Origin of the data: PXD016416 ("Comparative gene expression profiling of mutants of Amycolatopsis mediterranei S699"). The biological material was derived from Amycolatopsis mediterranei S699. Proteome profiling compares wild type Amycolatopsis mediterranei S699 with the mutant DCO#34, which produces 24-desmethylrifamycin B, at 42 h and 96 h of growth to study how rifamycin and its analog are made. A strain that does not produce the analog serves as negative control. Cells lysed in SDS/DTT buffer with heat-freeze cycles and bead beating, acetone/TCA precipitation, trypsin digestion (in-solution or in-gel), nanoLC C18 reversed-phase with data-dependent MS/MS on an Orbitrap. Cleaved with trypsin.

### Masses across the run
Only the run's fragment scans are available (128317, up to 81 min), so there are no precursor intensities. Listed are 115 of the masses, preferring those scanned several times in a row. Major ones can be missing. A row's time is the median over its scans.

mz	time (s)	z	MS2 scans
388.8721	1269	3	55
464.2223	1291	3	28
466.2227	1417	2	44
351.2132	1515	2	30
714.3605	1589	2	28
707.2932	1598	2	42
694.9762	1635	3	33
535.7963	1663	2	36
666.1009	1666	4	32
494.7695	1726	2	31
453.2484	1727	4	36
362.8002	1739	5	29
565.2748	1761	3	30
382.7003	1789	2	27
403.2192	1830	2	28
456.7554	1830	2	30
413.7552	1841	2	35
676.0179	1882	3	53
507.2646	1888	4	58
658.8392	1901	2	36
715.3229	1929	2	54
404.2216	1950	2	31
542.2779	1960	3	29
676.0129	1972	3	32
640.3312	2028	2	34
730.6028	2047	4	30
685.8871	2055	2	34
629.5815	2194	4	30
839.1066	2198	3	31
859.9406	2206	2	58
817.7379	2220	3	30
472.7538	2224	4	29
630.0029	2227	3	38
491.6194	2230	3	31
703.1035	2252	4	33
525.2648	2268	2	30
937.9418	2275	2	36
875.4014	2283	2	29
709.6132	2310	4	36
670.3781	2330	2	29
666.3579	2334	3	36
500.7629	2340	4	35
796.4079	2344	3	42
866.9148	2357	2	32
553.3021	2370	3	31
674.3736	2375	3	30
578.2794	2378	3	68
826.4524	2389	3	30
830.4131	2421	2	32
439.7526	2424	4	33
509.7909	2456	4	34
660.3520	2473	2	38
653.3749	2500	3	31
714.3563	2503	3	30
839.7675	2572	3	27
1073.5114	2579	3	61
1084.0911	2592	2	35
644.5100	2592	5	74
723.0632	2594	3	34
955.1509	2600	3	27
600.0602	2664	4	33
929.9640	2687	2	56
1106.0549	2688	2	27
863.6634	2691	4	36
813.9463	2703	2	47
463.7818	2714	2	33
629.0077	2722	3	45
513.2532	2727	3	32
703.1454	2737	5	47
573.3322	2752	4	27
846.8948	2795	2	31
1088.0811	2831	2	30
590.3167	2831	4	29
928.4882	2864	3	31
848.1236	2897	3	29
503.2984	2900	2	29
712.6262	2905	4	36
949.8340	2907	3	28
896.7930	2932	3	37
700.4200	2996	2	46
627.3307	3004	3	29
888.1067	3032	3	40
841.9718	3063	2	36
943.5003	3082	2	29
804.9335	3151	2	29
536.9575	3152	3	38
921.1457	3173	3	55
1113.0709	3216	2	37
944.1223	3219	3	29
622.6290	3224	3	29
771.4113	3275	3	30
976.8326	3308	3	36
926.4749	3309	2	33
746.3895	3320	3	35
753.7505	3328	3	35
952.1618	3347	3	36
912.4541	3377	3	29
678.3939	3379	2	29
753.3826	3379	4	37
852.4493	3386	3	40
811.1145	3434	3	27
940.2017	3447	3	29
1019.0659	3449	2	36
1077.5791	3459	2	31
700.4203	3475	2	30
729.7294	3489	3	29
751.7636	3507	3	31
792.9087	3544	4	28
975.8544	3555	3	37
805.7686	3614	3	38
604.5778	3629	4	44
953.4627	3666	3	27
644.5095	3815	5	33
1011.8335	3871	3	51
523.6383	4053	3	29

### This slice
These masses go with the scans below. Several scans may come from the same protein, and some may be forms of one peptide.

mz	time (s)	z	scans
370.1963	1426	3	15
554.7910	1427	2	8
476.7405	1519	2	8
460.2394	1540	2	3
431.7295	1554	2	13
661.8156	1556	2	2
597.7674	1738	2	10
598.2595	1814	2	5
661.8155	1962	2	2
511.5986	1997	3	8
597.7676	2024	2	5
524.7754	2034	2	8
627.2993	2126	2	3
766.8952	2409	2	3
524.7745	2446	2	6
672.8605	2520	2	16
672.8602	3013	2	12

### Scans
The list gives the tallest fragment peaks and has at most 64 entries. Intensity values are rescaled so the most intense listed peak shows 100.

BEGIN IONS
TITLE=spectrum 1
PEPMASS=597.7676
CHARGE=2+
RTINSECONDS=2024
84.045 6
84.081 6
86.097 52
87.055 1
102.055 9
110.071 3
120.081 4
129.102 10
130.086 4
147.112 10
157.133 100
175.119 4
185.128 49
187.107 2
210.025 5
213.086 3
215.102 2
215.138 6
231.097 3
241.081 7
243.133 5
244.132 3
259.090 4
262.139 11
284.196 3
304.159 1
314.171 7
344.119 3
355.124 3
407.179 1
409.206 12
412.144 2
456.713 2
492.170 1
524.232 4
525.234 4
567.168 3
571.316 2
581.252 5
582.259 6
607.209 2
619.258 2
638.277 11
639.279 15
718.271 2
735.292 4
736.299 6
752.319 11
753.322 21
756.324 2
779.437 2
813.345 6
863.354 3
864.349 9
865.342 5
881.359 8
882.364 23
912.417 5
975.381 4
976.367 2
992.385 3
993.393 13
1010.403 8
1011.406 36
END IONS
Assigned peaks: 147.112: y1 | 262.139: y2 | 409.206: y3 | 524.232: y4 | 581.252: y5 | 638.277: y6 | 752.319: y7 | 881.359: y8 | 1010.403: y9 | 185.128: b2 | 314.171: b3 | 129.102: y1-H2O | 130.086: y1-NH3 | 735.292: y7-NH3 | 863.354: y8-H2O | 992.385: y9-H2O | 157.133: a2 | 215.138: internal-LE-CO | 231.097: internal-EE-CO | 241.081: internal-EE-H2O | 243.133: internal-LE | 259.090: internal-EE | 344.119: internal-NGGD | 84.045: imm(E-H2O) | 84.081: imm(K-NH3) | 86.097: imm(L/I) | 87.055: imm(N) | 102.055: imm(E) | 120.081: imm(F)
Best hit: ALEENGGDFDK, 0.99
Protein: Elongation factor Ts (tsf, A0A9R0NTU0)
Looks chimeric with: ALVVGHADEER/2 at m/z 598.31, with 175.119: y1 | 284.196: b3 | 304.159: y2 | 756.324: y6 | 813.345: y7 | 912.417: y8

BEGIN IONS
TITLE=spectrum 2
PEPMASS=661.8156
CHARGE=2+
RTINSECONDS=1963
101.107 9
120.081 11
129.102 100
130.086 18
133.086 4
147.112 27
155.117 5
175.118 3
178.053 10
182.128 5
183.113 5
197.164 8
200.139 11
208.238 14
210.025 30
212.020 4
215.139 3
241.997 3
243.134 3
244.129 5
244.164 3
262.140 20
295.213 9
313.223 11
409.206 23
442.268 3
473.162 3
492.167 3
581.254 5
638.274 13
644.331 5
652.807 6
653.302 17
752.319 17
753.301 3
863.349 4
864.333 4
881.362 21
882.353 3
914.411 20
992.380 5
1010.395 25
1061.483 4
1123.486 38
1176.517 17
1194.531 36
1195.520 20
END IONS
Against scan 1, this peptide measures about 128.10 Da heavier. Shared peaks include scan 1's y1, y2, y3, y5, y6, y7, y8 and y9. Moved by the same mass: scan 1's b2 to 313.223 (b3 here), b3 to 442.268 (b4 here).
Assigned peaks: 147.112: y1 | 262.140: y2 | 409.206: y3 | 581.254: y5 | 638.274: y6 | 752.319: y7 | 881.362: y8 | 1010.395: y9 | 1123.486: y10 | 1194.531: y11 | 200.139: b2 | 313.223: b3 | 442.268: b4 | 914.411: b9 | 1061.483: b10 | 1176.517: b11 | 129.102: y1-H2O | 130.086: y1-NH3 | 244.129: y2-H2O | 863.349: y8-H2O | 864.333: y8-NH3 | 992.380: y9-H2O | 182.128: b2-H2O | 183.113: b2-NH3 | 295.213: b3-H2O | 101.107: a1 | 652.807: p-H2O 2+ | 653.302: p-NH3 2+ | 215.139: internal-LE-CO | 243.134: internal-LE | 120.081: imm(F)
Best hit: KALEENGGDFDK, 0.99
Protein: Elongation factor Ts (tsf, A0A9R0NTU0)

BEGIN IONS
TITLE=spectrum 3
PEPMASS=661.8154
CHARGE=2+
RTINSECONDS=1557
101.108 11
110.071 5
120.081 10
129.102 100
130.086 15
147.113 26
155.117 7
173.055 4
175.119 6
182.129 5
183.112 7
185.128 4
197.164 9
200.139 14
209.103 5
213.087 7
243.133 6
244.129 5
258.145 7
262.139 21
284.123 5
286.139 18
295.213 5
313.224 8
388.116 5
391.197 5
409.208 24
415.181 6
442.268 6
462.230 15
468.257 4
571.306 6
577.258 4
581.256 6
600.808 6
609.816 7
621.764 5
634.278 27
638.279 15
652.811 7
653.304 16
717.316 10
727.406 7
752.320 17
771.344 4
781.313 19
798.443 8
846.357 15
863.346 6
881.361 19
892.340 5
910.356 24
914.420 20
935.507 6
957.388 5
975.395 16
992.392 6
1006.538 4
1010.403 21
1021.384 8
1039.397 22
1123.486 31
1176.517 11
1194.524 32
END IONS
Same precursor as scan 2, but 7 min earlier. Shared peaks include scan 2's y3, y5, y6, y7, y8, y9, y10 and y11.
Assigned peaks: 147.113: y1 | 262.139: y2 | 409.208: y3 | 581.256: y5 | 638.279: y6 | 752.320: y7 | 881.361: y8 | 1010.403: y9 | 1123.486: y10 | 1194.524: y11 | 200.139: b2 | 313.224: b3 | 442.268: b4 | 571.306: b5 | 914.420: b9 | 1176.517: b11 | 129.102: y1-H2O | 130.086: y1-NH3 | 244.129: y2-H2O | 391.197: y3-H2O | 863.346: y8-H2O | 992.392: y9-H2O | 182.129: b2-H2O | 183.112: b2-NH3 | 295.213: b3-H2O | 101.108: a1 | 652.811: p-H2O 2+ | 653.304: p-NH3 2+ | 185.128: internal-AL | 243.133: internal-LE | 120.081: imm(F)
Best hit: KALEENGGDFDK, 0.99
Protein: Elongation factor Ts (tsf, A0A9R0NTU0)
Looks chimeric with: DGLEEM(ox)GDAESR/2 at m/z 662.77, with 173.055: b2 | 175.119: y1 | 286.139: b3 | 415.181: b4 | 462.230: y4 | 577.258: y5 | 634.278: y6 | 781.313: y7 | 910.356: y8 | 1039.397: y9

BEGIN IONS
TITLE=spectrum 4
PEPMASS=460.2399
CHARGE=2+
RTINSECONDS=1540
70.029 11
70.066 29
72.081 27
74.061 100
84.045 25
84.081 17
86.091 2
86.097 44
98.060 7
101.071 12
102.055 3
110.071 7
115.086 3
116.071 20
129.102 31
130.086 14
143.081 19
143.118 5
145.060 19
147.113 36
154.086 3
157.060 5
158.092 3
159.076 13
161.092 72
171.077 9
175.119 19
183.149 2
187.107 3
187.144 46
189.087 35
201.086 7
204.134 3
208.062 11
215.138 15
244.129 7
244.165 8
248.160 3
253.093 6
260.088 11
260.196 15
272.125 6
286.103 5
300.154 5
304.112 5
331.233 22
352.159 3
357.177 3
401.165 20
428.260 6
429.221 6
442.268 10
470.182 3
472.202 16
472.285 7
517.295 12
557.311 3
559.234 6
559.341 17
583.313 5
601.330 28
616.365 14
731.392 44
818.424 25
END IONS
Assigned peaks: 147.113: y1 | 260.196: y2 | 331.233: y3 | 517.295: y4 | 616.365: y5 | 731.392: y6 | 818.424: y7 | 189.087: b2 | 304.112: b3 | 129.102: y1-H2O | 130.086: y1-NH3 | 171.077: b2-H2O | 286.103: b3-H2O | 74.061: a1 | 161.092: a2 | 357.177: internal-VE(cam)A | 401.165: internal-DVE(cam) | 472.202: internal-DVE(cam)A | 72.081: imm(V) | 84.081: imm(K-NH3) | 86.097: imm(L/I)
Best hit: TSDVE(cam)ALK, 0.90
Protein: Elongation factor Ts (tsf, A0A9R0NTU0)

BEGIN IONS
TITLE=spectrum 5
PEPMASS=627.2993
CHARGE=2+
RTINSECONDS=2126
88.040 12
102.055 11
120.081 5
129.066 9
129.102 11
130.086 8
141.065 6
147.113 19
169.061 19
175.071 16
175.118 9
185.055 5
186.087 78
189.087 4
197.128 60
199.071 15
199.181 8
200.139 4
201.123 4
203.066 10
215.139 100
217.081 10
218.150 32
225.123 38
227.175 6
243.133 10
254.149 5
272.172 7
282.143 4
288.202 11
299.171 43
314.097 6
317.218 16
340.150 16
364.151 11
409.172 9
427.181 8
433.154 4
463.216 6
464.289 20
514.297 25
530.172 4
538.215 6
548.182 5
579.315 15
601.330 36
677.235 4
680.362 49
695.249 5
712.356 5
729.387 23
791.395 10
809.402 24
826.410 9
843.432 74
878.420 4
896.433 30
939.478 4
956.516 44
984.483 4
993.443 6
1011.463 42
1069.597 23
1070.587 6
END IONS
Assigned peaks: 147.113: y1 | 218.150: y2 | 317.218: y3 | 464.289: y4 | 579.315: y5 | 680.362: y6 | 809.402: y7 | 896.433: y8 | 1011.463: y9 | 243.133: b2 | 129.102: y1-H2O | 130.086: y1-NH3 | 200.139: y2-H2O | 201.123: y2-NH3 | 791.395: y7-H2O | 878.420: y8-H2O | 993.443: y9-H2O | 225.123: b2-H2O | 340.150: b3-H2O | 427.181: b4-H2O | 102.055: a1 | 215.139: a2 | 175.071: internal-DS-CO | 185.055: internal-DS-H2O | 189.087: internal-SE-CO | 199.071: internal-SE-H2O | 203.066: internal-DS | 217.081: internal-SE | 364.151: internal-TDF | 433.154: internal-DSET | 463.216: internal-TDFV | 88.040: imm(D) | 120.081: imm(F)
Best hit: ELDSETDFVAK, 0.99
Protein: Elongation factor Ts (tsf, A0A9R0NTU0)

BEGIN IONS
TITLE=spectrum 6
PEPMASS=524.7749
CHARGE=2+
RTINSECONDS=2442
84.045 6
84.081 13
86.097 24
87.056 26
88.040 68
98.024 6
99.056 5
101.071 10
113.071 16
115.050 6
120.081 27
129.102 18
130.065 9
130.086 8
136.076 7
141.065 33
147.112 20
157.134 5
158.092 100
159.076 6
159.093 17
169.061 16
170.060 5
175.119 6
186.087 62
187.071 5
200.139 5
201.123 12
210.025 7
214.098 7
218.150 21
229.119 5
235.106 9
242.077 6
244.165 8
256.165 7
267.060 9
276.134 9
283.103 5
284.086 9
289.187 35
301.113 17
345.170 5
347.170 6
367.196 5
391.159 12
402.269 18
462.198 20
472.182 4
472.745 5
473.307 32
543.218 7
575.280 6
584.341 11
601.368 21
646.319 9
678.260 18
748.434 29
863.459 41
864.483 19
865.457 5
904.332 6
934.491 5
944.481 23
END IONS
Assigned peaks: 147.112: y1 | 218.150: y2 | 289.187: y3 | 402.269: y4 | 473.307: y5 | 601.368: y6 | 748.434: y7 | 863.459: y8 | 934.491: y9 | 186.087: b2 | 301.113: b3 | 129.102: y1-H2O | 130.086: y1-NH3 | 200.139: y2-H2O | 201.123: y2-NH3 | 584.341: y6-NH3 | 169.061: b2-NH3 | 283.103: b3-H2O | 284.086: b3-NH3 | 87.056: a1 | 158.092: a2 | 159.076: internal-AD-CO | 187.071: internal-AD | 256.165: internal-ALA | 276.134: internal-FQ | 347.170: internal-FQA | 391.159: internal-DFQ | 462.198: internal-ADFQ | 84.045: imm(Q-NH3) | 84.081: imm(K-NH3) | 86.097: imm(L/I) | 88.040: imm(D) | 101.071: imm(Q) | 120.081: imm(F)
Best hit: NADFQALAAK, 0.99
Protein: Elongation factor Ts (tsf, A0A9R0NTU0)

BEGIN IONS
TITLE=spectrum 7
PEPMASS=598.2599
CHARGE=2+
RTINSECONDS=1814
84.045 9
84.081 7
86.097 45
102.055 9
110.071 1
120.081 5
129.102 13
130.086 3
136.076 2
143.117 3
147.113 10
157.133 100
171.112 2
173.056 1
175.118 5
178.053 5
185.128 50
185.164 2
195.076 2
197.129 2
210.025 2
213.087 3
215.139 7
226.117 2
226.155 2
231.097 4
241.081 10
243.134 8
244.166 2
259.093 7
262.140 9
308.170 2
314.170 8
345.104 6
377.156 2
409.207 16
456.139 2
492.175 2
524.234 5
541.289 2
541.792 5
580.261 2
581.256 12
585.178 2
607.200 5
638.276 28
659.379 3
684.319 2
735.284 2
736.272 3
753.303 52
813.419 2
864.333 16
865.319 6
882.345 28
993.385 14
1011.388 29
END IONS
Compared with scan 1, this peptide measures about 0.98 Da heavier. Shared peaks include that scan's b2, b3, y1, y2, y3, y4, y5 and y6. Shifted by that mass: scan 1's y7 to 753.303, y8 to 882.345, y9 to 1011.388.
Assigned peaks: 147.113: y1 | 262.140: y2 | 409.207: y3 | 524.234: y4 | 581.256: y5 | 638.276: y6 | 753.303: y7 | 377.156: y7 2+ | 882.345: y8 | 1011.388: y9 | 185.128: b2 | 314.170: b3 | 129.102: y1-H2O | 130.086: y1-NH3 | 736.272: y7-NH3 | 864.333: y8-H2O | 865.319: y8-NH3 | 993.385: y9-H2O | 157.133: a2 | 173.056: internal-N(deam)G | 215.139: internal-LE-CO | 231.097: internal-EE-CO | 241.081: internal-EE-H2O | 243.134: internal-LE | 259.093: internal-EE | 345.104: internal-N(deam)GGD | 84.045: imm(E-H2O) | 84.081: imm(K-NH3) | 86.097: imm(L/I) | 102.055: imm(E) | 120.081: imm(F)
Best hit: ALEEN(deam)GGDFDK, 0.99
Protein: Elongation factor Ts (tsf, A0A9R0NTU0)

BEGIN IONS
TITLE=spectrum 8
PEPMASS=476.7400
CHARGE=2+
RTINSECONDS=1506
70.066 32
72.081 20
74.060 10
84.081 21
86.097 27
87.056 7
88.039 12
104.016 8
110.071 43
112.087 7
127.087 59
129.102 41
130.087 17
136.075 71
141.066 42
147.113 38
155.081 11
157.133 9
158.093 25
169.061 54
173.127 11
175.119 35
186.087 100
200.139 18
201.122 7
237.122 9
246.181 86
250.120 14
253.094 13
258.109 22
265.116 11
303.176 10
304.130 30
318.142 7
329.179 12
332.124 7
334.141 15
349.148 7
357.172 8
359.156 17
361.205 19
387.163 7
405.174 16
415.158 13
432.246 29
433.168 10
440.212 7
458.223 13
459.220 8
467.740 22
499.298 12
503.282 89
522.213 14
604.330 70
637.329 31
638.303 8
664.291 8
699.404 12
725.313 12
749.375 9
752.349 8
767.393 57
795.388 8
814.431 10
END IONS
Assigned peaks: 147.113: y1 | 246.181: y2 | 361.205: y3 | 432.246: y4 | 503.282: y5 | 604.330: y6 | 767.393: y7 | 186.087: b2 | 349.148: b3 | 129.102: y1-H2O | 130.087: y1-NH3 | 749.375: y7-H2O | 169.061: b2-NH3 | 332.124: b3-NH3 | 433.168: b4-NH3 | 158.093: a2 | 237.122: internal-YT-CO | 258.109: internal-AAD | 265.116: internal-YT | 359.156: internal-TAAD | 72.081: imm(V) | 74.060: imm(T) | 84.081: imm(K-NH3) | 87.056: imm(N) | 88.039: imm(D) | 136.075: imm(Y)
Best hit: ANYTAADVK, 0.99
Protein: Elongation factor Ts (tsf, A0A9R0NTU0)

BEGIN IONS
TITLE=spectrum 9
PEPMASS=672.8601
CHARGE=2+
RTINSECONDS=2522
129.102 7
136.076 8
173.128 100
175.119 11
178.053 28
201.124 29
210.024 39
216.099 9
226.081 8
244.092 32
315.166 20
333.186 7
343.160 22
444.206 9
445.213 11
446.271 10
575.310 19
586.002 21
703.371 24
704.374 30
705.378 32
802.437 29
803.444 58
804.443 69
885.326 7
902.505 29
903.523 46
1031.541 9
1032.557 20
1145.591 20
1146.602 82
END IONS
Assigned peaks: 175.119: y1 | 333.186: y3 | 446.271: y4 | 575.310: y5 | 703.371: y6 | 802.437: y7 | 201.124: b2 | 315.166: b3 | 444.206: b4 | 173.128: a2 | 343.160: internal-VNE
Best hit: TVNEVVQELSAR, 0.99
Protein: Elongation factor Ts (tsf, A0A9R0NTU0)

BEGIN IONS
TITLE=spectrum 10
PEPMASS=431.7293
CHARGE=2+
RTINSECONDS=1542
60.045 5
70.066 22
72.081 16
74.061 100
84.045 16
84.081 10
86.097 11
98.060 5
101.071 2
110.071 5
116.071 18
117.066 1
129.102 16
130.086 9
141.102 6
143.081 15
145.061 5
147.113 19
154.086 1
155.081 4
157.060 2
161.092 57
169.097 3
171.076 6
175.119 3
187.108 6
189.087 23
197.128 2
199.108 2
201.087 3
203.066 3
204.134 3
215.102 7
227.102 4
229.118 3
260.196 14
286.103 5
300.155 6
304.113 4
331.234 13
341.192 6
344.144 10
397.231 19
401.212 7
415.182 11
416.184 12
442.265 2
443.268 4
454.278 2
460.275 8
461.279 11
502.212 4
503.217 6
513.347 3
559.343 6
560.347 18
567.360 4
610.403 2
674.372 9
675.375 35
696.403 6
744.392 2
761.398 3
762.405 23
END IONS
Relative to scan 4, the neutral mass is about 57.02 Da lighter. Recurring here: scan 4's b2, b3, y1, y2 and y3. Moved by the same mass: scan 4's y4 to 460.275, y5 to 559.343, y6 to 674.372, y7 to 761.398.
Assigned peaks: 147.113: y1 | 260.196: y2 | 331.234: y3 | 460.275: y4 | 559.343: y5 | 674.372: y6 | 761.398: y7 | 189.087: b2 | 304.113: b3 | 129.102: y1-H2O | 130.086: y1-NH3 | 442.265: y4-H2O | 171.076: b2-H2O | 286.103: b3-H2O | 74.061: a1 | 161.092: a2 | 187.108: internal-DV-CO | 201.087: internal-EA | 203.066: internal-SD | 215.102: internal-DV | 229.118: internal-VE | 300.155: internal-VEA | 344.144: internal-DVE | 415.182: internal-DVEA | 60.045: imm(S) | 72.081: imm(V) | 84.045: imm(E-H2O) | 84.081: imm(K-NH3) | 86.097: imm(L/I)
Best hit: TSDVEALK, 0.99
Protein: Elongation factor Ts (tsf, A0A9R0NTU0)

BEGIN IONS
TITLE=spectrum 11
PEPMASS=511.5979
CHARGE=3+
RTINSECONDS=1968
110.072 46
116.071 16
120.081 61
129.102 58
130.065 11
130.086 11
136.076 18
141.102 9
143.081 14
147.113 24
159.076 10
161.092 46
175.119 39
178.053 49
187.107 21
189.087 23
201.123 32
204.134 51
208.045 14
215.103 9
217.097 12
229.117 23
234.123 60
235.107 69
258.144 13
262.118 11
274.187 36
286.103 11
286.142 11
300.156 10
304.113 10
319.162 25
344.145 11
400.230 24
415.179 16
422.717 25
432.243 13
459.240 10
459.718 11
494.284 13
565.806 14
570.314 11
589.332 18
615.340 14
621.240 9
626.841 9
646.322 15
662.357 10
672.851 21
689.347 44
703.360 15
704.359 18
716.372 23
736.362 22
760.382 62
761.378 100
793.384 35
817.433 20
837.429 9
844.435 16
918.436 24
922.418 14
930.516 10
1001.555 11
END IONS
Compared with scan 4, the neutral mass is about 613.31 Da heavier. Recurring here: that scan's b2, b3 and y1.
Assigned peaks: 147.113: y1 | 204.134: y2 | 319.162: y3 | 432.243: y4 | 689.347: y7 | 817.433: y8 | 930.516: y9 | 1001.555: y10 | 565.806: y11 2+ | 615.340: y12 2+ | 672.851: y13 2+ | 716.372: y14 2+ | 189.087: b2 | 304.113: b3 | 844.435: b8 | 422.717: b8 2+ | 129.102: y1-H2O | 130.086: y1-NH3 | 187.107: y2-NH3 | 286.103: b3-H2O | 161.092: a2 | 286.142: internal-LDG | 300.156: internal-VEA | 344.145: internal-DVE | 415.179: internal-DVEA
Best hit: TSDVEALKGAELDGK, 0.99
Protein: Elongation factor Ts (tsf, A0A9R0NTU0)

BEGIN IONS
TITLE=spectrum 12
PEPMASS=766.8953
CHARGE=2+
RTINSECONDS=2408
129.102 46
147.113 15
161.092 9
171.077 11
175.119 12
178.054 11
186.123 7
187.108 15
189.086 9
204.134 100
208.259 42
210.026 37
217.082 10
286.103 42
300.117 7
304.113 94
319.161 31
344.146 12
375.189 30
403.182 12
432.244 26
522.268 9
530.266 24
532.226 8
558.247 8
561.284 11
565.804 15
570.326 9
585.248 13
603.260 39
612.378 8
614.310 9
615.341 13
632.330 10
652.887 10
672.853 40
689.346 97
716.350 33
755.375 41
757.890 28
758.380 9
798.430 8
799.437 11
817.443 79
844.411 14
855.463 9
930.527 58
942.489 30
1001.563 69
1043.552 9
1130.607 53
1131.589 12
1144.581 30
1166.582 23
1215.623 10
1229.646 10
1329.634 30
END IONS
Same neutral mass as scan 11, at another charge, but 7 min later. The peaks in common include that scan's y4, y7, y8, y9, y10, y11 2+, y12 2+ and y13 2+.
Assigned peaks: 147.113: y1 | 204.134: y2 | 319.161: y3 | 432.244: y4 | 561.284: y5 | 632.330: y6 | 689.346: y7 | 817.443: y8 | 930.527: y9 | 1001.563: y10 | 1130.607: y11 | 565.804: y11 2+ | 615.341: y12 2+ | 672.853: y13 2+ | 189.086: b2 | 304.113: b3 | 403.182: b4 | 532.226: b5 | 603.260: b6 | 716.350: b7 | 129.102: y1-H2O | 186.123: y2-H2O | 187.108: y2-NH3 | 614.310: y6-H2O | 799.437: y8-H2O | 171.077: b2-H2O | 286.103: b3-H2O | 585.248: b6-H2O | 161.092: a2 | 375.189: a4 | 757.890: p-H2O 2+ | 758.380: p-NH3 2+ | 344.146: internal-DVE
Best hit: TSDVEALKGAELDGK, 0.99
Protein: Elongation factor Ts (tsf, A0A9R0NTU0)

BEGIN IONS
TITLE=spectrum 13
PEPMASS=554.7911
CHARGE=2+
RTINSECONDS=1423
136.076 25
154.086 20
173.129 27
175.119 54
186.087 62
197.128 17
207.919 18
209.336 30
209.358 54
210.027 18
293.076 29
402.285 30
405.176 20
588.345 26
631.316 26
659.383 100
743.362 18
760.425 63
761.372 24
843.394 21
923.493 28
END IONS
Relative to scan 8, this peptide measures about 156.10 Da heavier. Shared peaks include scan 8's b2. Shifted by that mass: that scan's y2 to 402.285 (y3 here), y4 to 588.345 (y5 here), y5 to 659.383 (y6 here), y6 to 760.425 (y7 here), y7 to 923.493 (y8 here).
Assigned peaks: 175.119: y1 | 402.285: y3 | 588.345: y5 | 659.383: y6 | 760.425: y7 | 923.493: y8 | 186.087: b2 | 136.076: imm(Y)
Best hit: ANYTAADVKR, 0.99
Protein: Elongation factor Ts (tsf, A0A9R0NTU0)

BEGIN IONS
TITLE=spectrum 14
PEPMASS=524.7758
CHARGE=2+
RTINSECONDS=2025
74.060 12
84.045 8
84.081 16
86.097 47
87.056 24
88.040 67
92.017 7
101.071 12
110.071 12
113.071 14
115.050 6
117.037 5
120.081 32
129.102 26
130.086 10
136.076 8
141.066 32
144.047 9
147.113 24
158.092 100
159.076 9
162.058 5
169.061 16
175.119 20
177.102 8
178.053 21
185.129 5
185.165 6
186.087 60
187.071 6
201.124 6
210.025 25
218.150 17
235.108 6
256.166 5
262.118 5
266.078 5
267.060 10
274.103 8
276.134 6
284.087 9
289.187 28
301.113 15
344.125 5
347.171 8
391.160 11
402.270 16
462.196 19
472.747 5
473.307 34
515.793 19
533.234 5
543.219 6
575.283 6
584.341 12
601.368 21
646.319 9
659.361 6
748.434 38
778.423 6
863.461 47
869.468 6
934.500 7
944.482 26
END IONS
Same precursor as scan 6, but 7 min earlier. The peaks in common include scan 6's y2, y3, y4, y5, y6, y7, y8 and y9.
Assigned peaks: 147.113: y1 | 218.150: y2 | 289.187: y3 | 402.270: y4 | 473.307: y5 | 601.368: y6 | 748.434: y7 | 863.461: y8 | 934.500: y9 | 186.087: b2 | 301.113: b3 | 129.102: y1-H2O | 130.086: y1-NH3 | 201.124: y2-NH3 | 584.341: y6-NH3 | 169.061: b2-NH3 | 284.087: b3-NH3 | 87.056: a1 | 158.092: a2 | 159.076: internal-AD-CO | 185.129: internal-AL | 187.071: internal-AD | 256.166: internal-ALA | 276.134: internal-FQ | 347.171: internal-FQA | 391.160: internal-DFQ | 462.196: internal-ADFQ | 84.045: imm(Q-NH3) | 84.081: imm(K-NH3) | 86.097: imm(L/I) | 88.040: imm(D) | 101.071: imm(Q) | 120.081: imm(F)
Best hit: NADFQALAAK, 0.99
Protein: Elongation factor Ts (tsf, A0A9R0NTU0)

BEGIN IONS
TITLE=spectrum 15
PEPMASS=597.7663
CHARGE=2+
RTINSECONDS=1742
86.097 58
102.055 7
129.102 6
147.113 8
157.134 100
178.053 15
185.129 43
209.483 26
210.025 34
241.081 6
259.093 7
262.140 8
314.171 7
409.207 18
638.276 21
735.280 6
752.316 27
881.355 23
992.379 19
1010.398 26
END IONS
Same precursor as scan 1, but 5 min earlier. The peaks in common include that scan's b3, y1, y2, y3, y6, y7, y8 and y9.
Assigned peaks: 147.113: y1 | 262.140: y2 | 409.207: y3 | 638.276: y6 | 752.316: y7 | 881.355: y8 | 1010.398: y9 | 185.129: b2 | 314.171: b3 | 129.102: y1-H2O | 735.280: y7-NH3 | 992.379: y9-H2O | 157.134: a2 | 241.081: internal-EE-H2O | 259.093: internal-EE | 86.097: imm(L/I) | 102.055: imm(E)
Best hit: ALEENGGDFDK, 0.99
Protein: Elongation factor Ts (tsf, A0A9R0NTU0)

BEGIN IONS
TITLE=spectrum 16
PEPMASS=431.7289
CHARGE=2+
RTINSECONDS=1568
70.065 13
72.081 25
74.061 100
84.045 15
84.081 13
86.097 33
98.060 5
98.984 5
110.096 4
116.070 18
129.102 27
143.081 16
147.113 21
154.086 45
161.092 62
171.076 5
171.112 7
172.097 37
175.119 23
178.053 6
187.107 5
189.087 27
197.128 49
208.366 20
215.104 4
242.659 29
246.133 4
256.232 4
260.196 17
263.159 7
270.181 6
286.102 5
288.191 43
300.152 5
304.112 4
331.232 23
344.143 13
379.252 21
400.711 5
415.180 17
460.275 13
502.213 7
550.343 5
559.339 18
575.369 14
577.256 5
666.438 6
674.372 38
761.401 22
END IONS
Same precursor as scan 10 and at about the same time. The peaks in common include that scan's b3, y1, y2, y3, y4, y5, y6 and y7.
Assigned peaks: 147.113: y1 | 260.196: y2 | 331.232: y3 | 460.275: y4 | 559.339: y5 | 674.372: y6 | 761.401: y7 | 189.087: b2 | 304.112: b3 | 129.102: y1-H2O | 171.076: b2-H2O | 286.102: b3-H2O | 74.061: a1 | 161.092: a2 | 187.107: internal-DV-CO | 215.104: internal-DV | 300.152: internal-VEA | 344.143: internal-DVE | 415.180: internal-DVEA | 72.081: imm(V) | 84.045: imm(E-H2O) | 84.081: imm(K-NH3) | 86.097: imm(L/I)
Best hit: TSDVEALK, 0.99
Protein: Elongation factor Ts (tsf, A0A9R0NTU0)

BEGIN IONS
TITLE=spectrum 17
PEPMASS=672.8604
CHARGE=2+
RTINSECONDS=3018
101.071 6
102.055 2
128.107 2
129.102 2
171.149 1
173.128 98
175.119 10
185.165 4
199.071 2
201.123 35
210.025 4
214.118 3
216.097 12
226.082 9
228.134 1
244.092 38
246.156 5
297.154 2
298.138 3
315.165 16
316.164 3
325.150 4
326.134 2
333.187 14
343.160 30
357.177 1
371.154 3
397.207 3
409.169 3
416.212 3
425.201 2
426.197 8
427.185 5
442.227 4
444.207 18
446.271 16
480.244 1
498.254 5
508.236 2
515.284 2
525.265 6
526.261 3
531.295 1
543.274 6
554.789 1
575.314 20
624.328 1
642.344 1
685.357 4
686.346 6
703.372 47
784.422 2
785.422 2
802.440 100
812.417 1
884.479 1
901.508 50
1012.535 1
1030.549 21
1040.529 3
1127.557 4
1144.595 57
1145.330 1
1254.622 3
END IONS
The same precursor as scan 9, but 8 min later. Recurring here: scan 9's b3, b4, y1, y3, y4, y5, y6 and y7.
Assigned peaks: 175.119: y1 | 246.156: y2 | 333.187: y3 | 446.271: y4 | 575.314: y5 | 703.372: y6 | 802.440: y7 | 901.508: y8 | 1030.549: y9 | 1144.595: y10 | 201.123: b2 | 315.165: b3 | 444.207: b4 | 543.274: b5 | 642.344: b6 | 1012.535: b9 | 316.164: y3-NH3 | 685.357: y6-H2O | 686.346: y6-NH3 | 784.422: y7-H2O | 884.479: y8-NH3 | 1127.557: y10-NH3 | 297.154: b3-H2O | 298.138: b3-NH3 | 426.197: b4-H2O | 427.185: b4-NH3 | 525.265: b5-H2O | 624.328: b6-H2O | 173.128: a2 | 416.212: a4 | 515.284: a5 | 214.118: internal-VN | 216.097: internal-NE-CO | 226.082: internal-NE-H2O | 228.134: internal-VQ | 244.092: internal-NE | 325.150: internal-VNE-H2O | 343.160: internal-VNE | 357.177: internal-VQE | 442.227: internal-VNEV | 101.071: imm(Q) | 102.055: imm(E)
Best hit: TVNEVVQELSAR, 0.99
Protein: Elongation factor Ts (tsf, A0A9R0NTU0)

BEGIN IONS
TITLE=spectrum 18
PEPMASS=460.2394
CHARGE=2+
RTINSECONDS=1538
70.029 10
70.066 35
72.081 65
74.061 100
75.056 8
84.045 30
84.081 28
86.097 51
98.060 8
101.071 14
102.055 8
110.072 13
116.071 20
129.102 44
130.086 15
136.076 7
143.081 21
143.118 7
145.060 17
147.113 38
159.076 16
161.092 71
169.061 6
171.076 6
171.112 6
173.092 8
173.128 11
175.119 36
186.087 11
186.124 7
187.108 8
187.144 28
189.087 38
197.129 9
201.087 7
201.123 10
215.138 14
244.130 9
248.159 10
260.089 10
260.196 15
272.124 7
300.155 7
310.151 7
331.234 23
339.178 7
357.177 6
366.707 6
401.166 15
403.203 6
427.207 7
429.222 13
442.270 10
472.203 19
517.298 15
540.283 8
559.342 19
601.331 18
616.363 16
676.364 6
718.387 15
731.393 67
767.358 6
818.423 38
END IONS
Same precursor as scan 4 and at about the same time. The peaks in common include that scan's b2, y1, y2, y3, y4, y5, y6 and y7.
Assigned peaks: 147.113: y1 | 260.196: y2 | 331.234: y3 | 517.298: y4 | 616.363: y5 | 731.393: y6 | 818.423: y7 | 189.087: b2 | 129.102: y1-H2O | 130.086: y1-NH3 | 171.076: b2-H2O | 74.061: a1 | 161.092: a2 | 357.177: internal-VE(cam)A | 401.166: internal-DVE(cam) | 472.203: internal-DVE(cam)A | 72.081: imm(V) | 84.081: imm(K-NH3) | 86.097: imm(L/I)
Best hit: TSDVE(cam)ALK, 0.65 or TSD(cam)VEALK, 0.10 or anything else, 0.25
Same sequence; the site is what is uncertain.
Protein: Elongation factor Ts (tsf, A0A9R0NTU0), if the peptide is right

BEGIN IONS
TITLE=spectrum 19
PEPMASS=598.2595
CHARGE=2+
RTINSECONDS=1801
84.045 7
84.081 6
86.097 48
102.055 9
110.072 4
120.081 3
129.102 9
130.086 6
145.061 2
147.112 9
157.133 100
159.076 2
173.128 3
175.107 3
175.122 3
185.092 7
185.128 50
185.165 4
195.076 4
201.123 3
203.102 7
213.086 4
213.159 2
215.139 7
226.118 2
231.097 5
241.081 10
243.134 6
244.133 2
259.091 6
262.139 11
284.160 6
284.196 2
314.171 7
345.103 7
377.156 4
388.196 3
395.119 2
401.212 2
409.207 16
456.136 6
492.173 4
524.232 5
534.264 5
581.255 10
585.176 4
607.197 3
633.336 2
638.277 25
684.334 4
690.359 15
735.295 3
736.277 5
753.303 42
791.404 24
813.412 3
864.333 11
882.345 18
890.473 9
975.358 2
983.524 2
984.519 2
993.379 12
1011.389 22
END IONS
The same precursor as scan 7 and at about the same time. Recurring here: that scan's y3, y4, y5, y6, y7, y7 2+, y8 and y9.
Assigned peaks: 147.112: y1 | 262.139: y2 | 409.207: y3 | 524.232: y4 | 581.255: y5 | 638.277: y6 | 753.303: y7 | 377.156: y7 2+ | 882.345: y8 | 1011.389: y9 | 185.128: b2 | 314.171: b3 | 129.102: y1-H2O | 130.086: y1-NH3 | 735.295: y7-H2O | 736.277: y7-NH3 | 864.333: y8-H2O | 993.379: y9-H2O | 157.133: a2 | 215.139: internal-LE-CO | 231.097: internal-EE-CO | 241.081: internal-EE-H2O | 243.134: internal-LE | 259.091: internal-EE | 345.103: internal-N(deam)GGD | 84.045: imm(E-H2O) | 84.081: imm(K-NH3) | 86.097: imm(L/I) | 102.055: imm(E) | 120.081: imm(F)
Best hit: ALEEN(deam)GGDFDK, 0.99
Protein: Elongation factor Ts (tsf, A0A9R0NTU0)

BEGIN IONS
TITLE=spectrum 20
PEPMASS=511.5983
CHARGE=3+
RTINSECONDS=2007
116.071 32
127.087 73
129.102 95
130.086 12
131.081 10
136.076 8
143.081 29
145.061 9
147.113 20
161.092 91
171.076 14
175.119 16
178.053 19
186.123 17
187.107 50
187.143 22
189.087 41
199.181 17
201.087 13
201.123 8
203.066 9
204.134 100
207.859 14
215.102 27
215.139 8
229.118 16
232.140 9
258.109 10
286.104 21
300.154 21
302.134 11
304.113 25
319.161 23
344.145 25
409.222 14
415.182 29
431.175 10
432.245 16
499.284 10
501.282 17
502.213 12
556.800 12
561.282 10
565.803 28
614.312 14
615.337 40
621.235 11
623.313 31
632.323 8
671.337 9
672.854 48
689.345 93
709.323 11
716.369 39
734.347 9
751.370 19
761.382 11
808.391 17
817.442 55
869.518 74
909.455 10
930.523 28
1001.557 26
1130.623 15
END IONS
Same precursor as scan 11. Shared peaks include that scan's y7, y8, y9, y10, y11 2+, y12 2+, y13 2+ and y14 2+.
Assigned peaks: 147.113: y1 | 204.134: y2 | 319.161: y3 | 432.245: y4 | 561.282: y5 | 632.323: y6 | 689.345: y7 | 817.442: y8 | 409.222: y8 2+ | 930.523: y9 | 1001.557: y10 | 501.282: y10 2+ | 565.803: y11 2+ | 615.337: y12 2+ | 672.854: y13 2+ | 716.369: y14 2+ | 189.087: b2 | 304.113: b3 | 129.102: y1-H2O | 130.086: y1-NH3 | 186.123: y2-H2O | 187.107: y2-NH3 | 302.134: y3-NH3 | 614.312: y6-H2O | 671.337: y7-H2O | 556.800: y11-H2O 2+ | 171.076: b2-H2O | 286.104: b3-H2O | 161.092: a2 | 201.087: internal-EA | 201.123: internal-VE-CO | 203.066: internal-SD | 215.102: internal-DV | 229.118: internal-VE | 258.109: internal-GAE | 300.154: internal-VEA | 344.145: internal-DVE | 415.182: internal-DVEA | 431.175: internal-SDVE
Best hit: TSDVEALKGAELDGK, 0.99
Protein: Elongation factor Ts (tsf, A0A9R0NTU0)

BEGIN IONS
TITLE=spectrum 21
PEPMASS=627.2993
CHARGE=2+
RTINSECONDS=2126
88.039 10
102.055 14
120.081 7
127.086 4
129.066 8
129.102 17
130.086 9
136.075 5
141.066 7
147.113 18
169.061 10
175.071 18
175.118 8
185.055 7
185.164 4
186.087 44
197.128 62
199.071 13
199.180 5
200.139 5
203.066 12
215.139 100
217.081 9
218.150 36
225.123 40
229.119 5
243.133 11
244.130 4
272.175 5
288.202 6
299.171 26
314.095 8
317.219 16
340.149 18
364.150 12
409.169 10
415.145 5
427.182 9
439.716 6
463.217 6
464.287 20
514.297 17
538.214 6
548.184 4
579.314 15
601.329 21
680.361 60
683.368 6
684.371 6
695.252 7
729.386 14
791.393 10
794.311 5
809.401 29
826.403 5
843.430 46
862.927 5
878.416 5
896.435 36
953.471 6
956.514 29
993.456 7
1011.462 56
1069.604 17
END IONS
The same precursor as scan 5 and at about the same time. The peaks in common include that scan's y2, y3, y4, y5, y6, y7, y8 and y9.
Assigned peaks: 147.113: y1 | 218.150: y2 | 317.219: y3 | 464.287: y4 | 579.314: y5 | 680.361: y6 | 809.401: y7 | 896.435: y8 | 1011.462: y9 | 243.133: b2 | 129.102: y1-H2O | 130.086: y1-NH3 | 200.139: y2-H2O | 791.393: y7-H2O | 439.716: y8-H2O 2+ | 993.456: y9-H2O | 225.123: b2-H2O | 340.149: b3-H2O | 427.182: b4-H2O | 102.055: a1 | 215.139: a2 | 175.071: internal-DS-CO | 185.055: internal-DS-H2O | 199.071: internal-SE-H2O | 203.066: internal-DS | 217.081: internal-SE | 229.119: internal-LD | 364.150: internal-TDF | 463.217: internal-TDFV | 88.039: imm(D) | 120.081: imm(F)
Best hit: ELDSETDFVAK, 0.99
Protein: Elongation factor Ts (tsf, A0A9R0NTU0)

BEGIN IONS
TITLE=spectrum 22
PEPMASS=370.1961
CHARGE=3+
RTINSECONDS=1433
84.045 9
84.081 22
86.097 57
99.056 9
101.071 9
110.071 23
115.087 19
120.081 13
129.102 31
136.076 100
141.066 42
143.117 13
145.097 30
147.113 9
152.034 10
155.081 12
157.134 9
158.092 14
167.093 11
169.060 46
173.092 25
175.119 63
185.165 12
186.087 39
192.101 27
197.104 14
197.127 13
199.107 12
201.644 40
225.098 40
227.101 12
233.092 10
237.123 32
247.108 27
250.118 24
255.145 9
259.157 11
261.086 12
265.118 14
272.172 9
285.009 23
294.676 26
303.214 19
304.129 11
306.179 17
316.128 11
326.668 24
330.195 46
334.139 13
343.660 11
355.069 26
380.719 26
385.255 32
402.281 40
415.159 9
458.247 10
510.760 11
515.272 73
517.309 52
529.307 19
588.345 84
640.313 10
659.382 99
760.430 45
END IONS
Same neutral mass as scan 13, in a different charge state and at about the same time. Recurring here: scan 13's b2, y1, y3, y5, y6 and y7.
Assigned peaks: 175.119: y1 | 303.214: y2 | 402.281: y3 | 201.644: y3 2+ | 517.309: y4 | 259.157: y4 2+ | 588.345: y5 | 294.676: y5 2+ | 659.382: y6 | 330.195: y6 2+ | 760.430: y7 | 380.719: y7 2+ | 186.087: b2 | 385.255: y3-NH3 | 510.760: y9-NH3 2+ | 169.060: b2-NH3 | 158.092: a2 | 145.097: internal-TA-CO | 155.081: internal-TA-H2O | 173.092: internal-TA | 237.123: internal-YT-CO | 247.108: internal-YT-H2O | 265.118: internal-YT | 84.081: imm(K-NH3) | 136.076: imm(Y)
Best hit: ANYTAADVKR, 0.99
Protein: Elongation factor Ts (tsf, A0A9R0NTU0)

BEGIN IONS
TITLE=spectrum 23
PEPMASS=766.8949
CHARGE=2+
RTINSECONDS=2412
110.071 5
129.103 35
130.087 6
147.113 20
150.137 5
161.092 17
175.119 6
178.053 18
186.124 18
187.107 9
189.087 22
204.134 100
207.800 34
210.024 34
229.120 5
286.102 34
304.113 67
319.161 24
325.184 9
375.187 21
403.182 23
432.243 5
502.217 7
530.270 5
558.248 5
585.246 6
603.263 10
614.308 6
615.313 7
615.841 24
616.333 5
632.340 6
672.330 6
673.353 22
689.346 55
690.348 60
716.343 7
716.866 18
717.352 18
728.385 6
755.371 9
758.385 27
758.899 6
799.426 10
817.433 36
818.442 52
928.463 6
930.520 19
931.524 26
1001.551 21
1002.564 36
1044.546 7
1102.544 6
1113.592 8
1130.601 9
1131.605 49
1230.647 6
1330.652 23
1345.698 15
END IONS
The same precursor as scan 12 and at about the same time. Recurring here: scan 12's y2, y3, y4, y7, y8, y9, y10 and y11.
Assigned peaks: 147.113: y1 | 204.134: y2 | 319.161: y3 | 432.243: y4 | 689.346: y7 | 817.433: y8 | 930.520: y9 | 1001.551: y10 | 1130.601: y11 | 189.087: b2 | 304.113: b3 | 403.182: b4 | 603.263: b6 | 716.343: b7 | 129.103: y1-H2O | 130.087: y1-NH3 | 186.124: y2-H2O | 187.107: y2-NH3 | 614.308: y6-H2O | 799.426: y8-H2O | 286.102: b3-H2O | 585.246: b6-H2O | 161.092: a2 | 375.187: a4 | 758.385: p-NH3 2+ | 229.120: internal-VE
Best hit: TSDVEALKGAELDGK, 0.99
Protein: Elongation factor Ts (tsf, A0A9R0NTU0)

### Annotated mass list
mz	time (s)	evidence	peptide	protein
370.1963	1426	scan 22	ANYTAADVKR	tsf
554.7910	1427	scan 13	ANYTAADVKR	tsf
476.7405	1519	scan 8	ANYTAADVK	tsf
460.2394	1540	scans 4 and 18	TSDVE(cam)ALK	tsf
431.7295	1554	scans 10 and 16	TSDVEALK	tsf
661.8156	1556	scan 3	KALEENGGDFDK	tsf
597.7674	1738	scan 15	ALEENGGDFDK	tsf
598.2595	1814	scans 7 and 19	ALEEN(deam)GGDFDK	tsf
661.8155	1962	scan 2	KALEENGGDFDK	tsf
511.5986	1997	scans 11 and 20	TSDVEALKGAELDGK	tsf
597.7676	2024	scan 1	ALEENGGDFDK	tsf
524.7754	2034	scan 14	NADFQALAAK	tsf
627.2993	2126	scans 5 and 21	ELDSETDFVAK	tsf
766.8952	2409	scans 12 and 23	TSDVEALKGAELDGK	tsf
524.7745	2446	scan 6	NADFQALAAK	tsf
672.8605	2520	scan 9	TVNEVVQELSAR	tsf
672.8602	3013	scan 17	TVNEVVQELSAR	tsf

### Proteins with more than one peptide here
- Scans 1, 2, 3, 4, 5, 6, 7, 8, 9, 10, 11, 12, 13, 14, 15, 16, 17, 19, 20, 21, 22 and 23: 9 peptides of Elongation factor Ts (tsf, A0A9R0NTU0). These scans cover residues 2-11, 25-36, 71-91 and 101-127 of its 271 residues. Scan 18 may belong here too.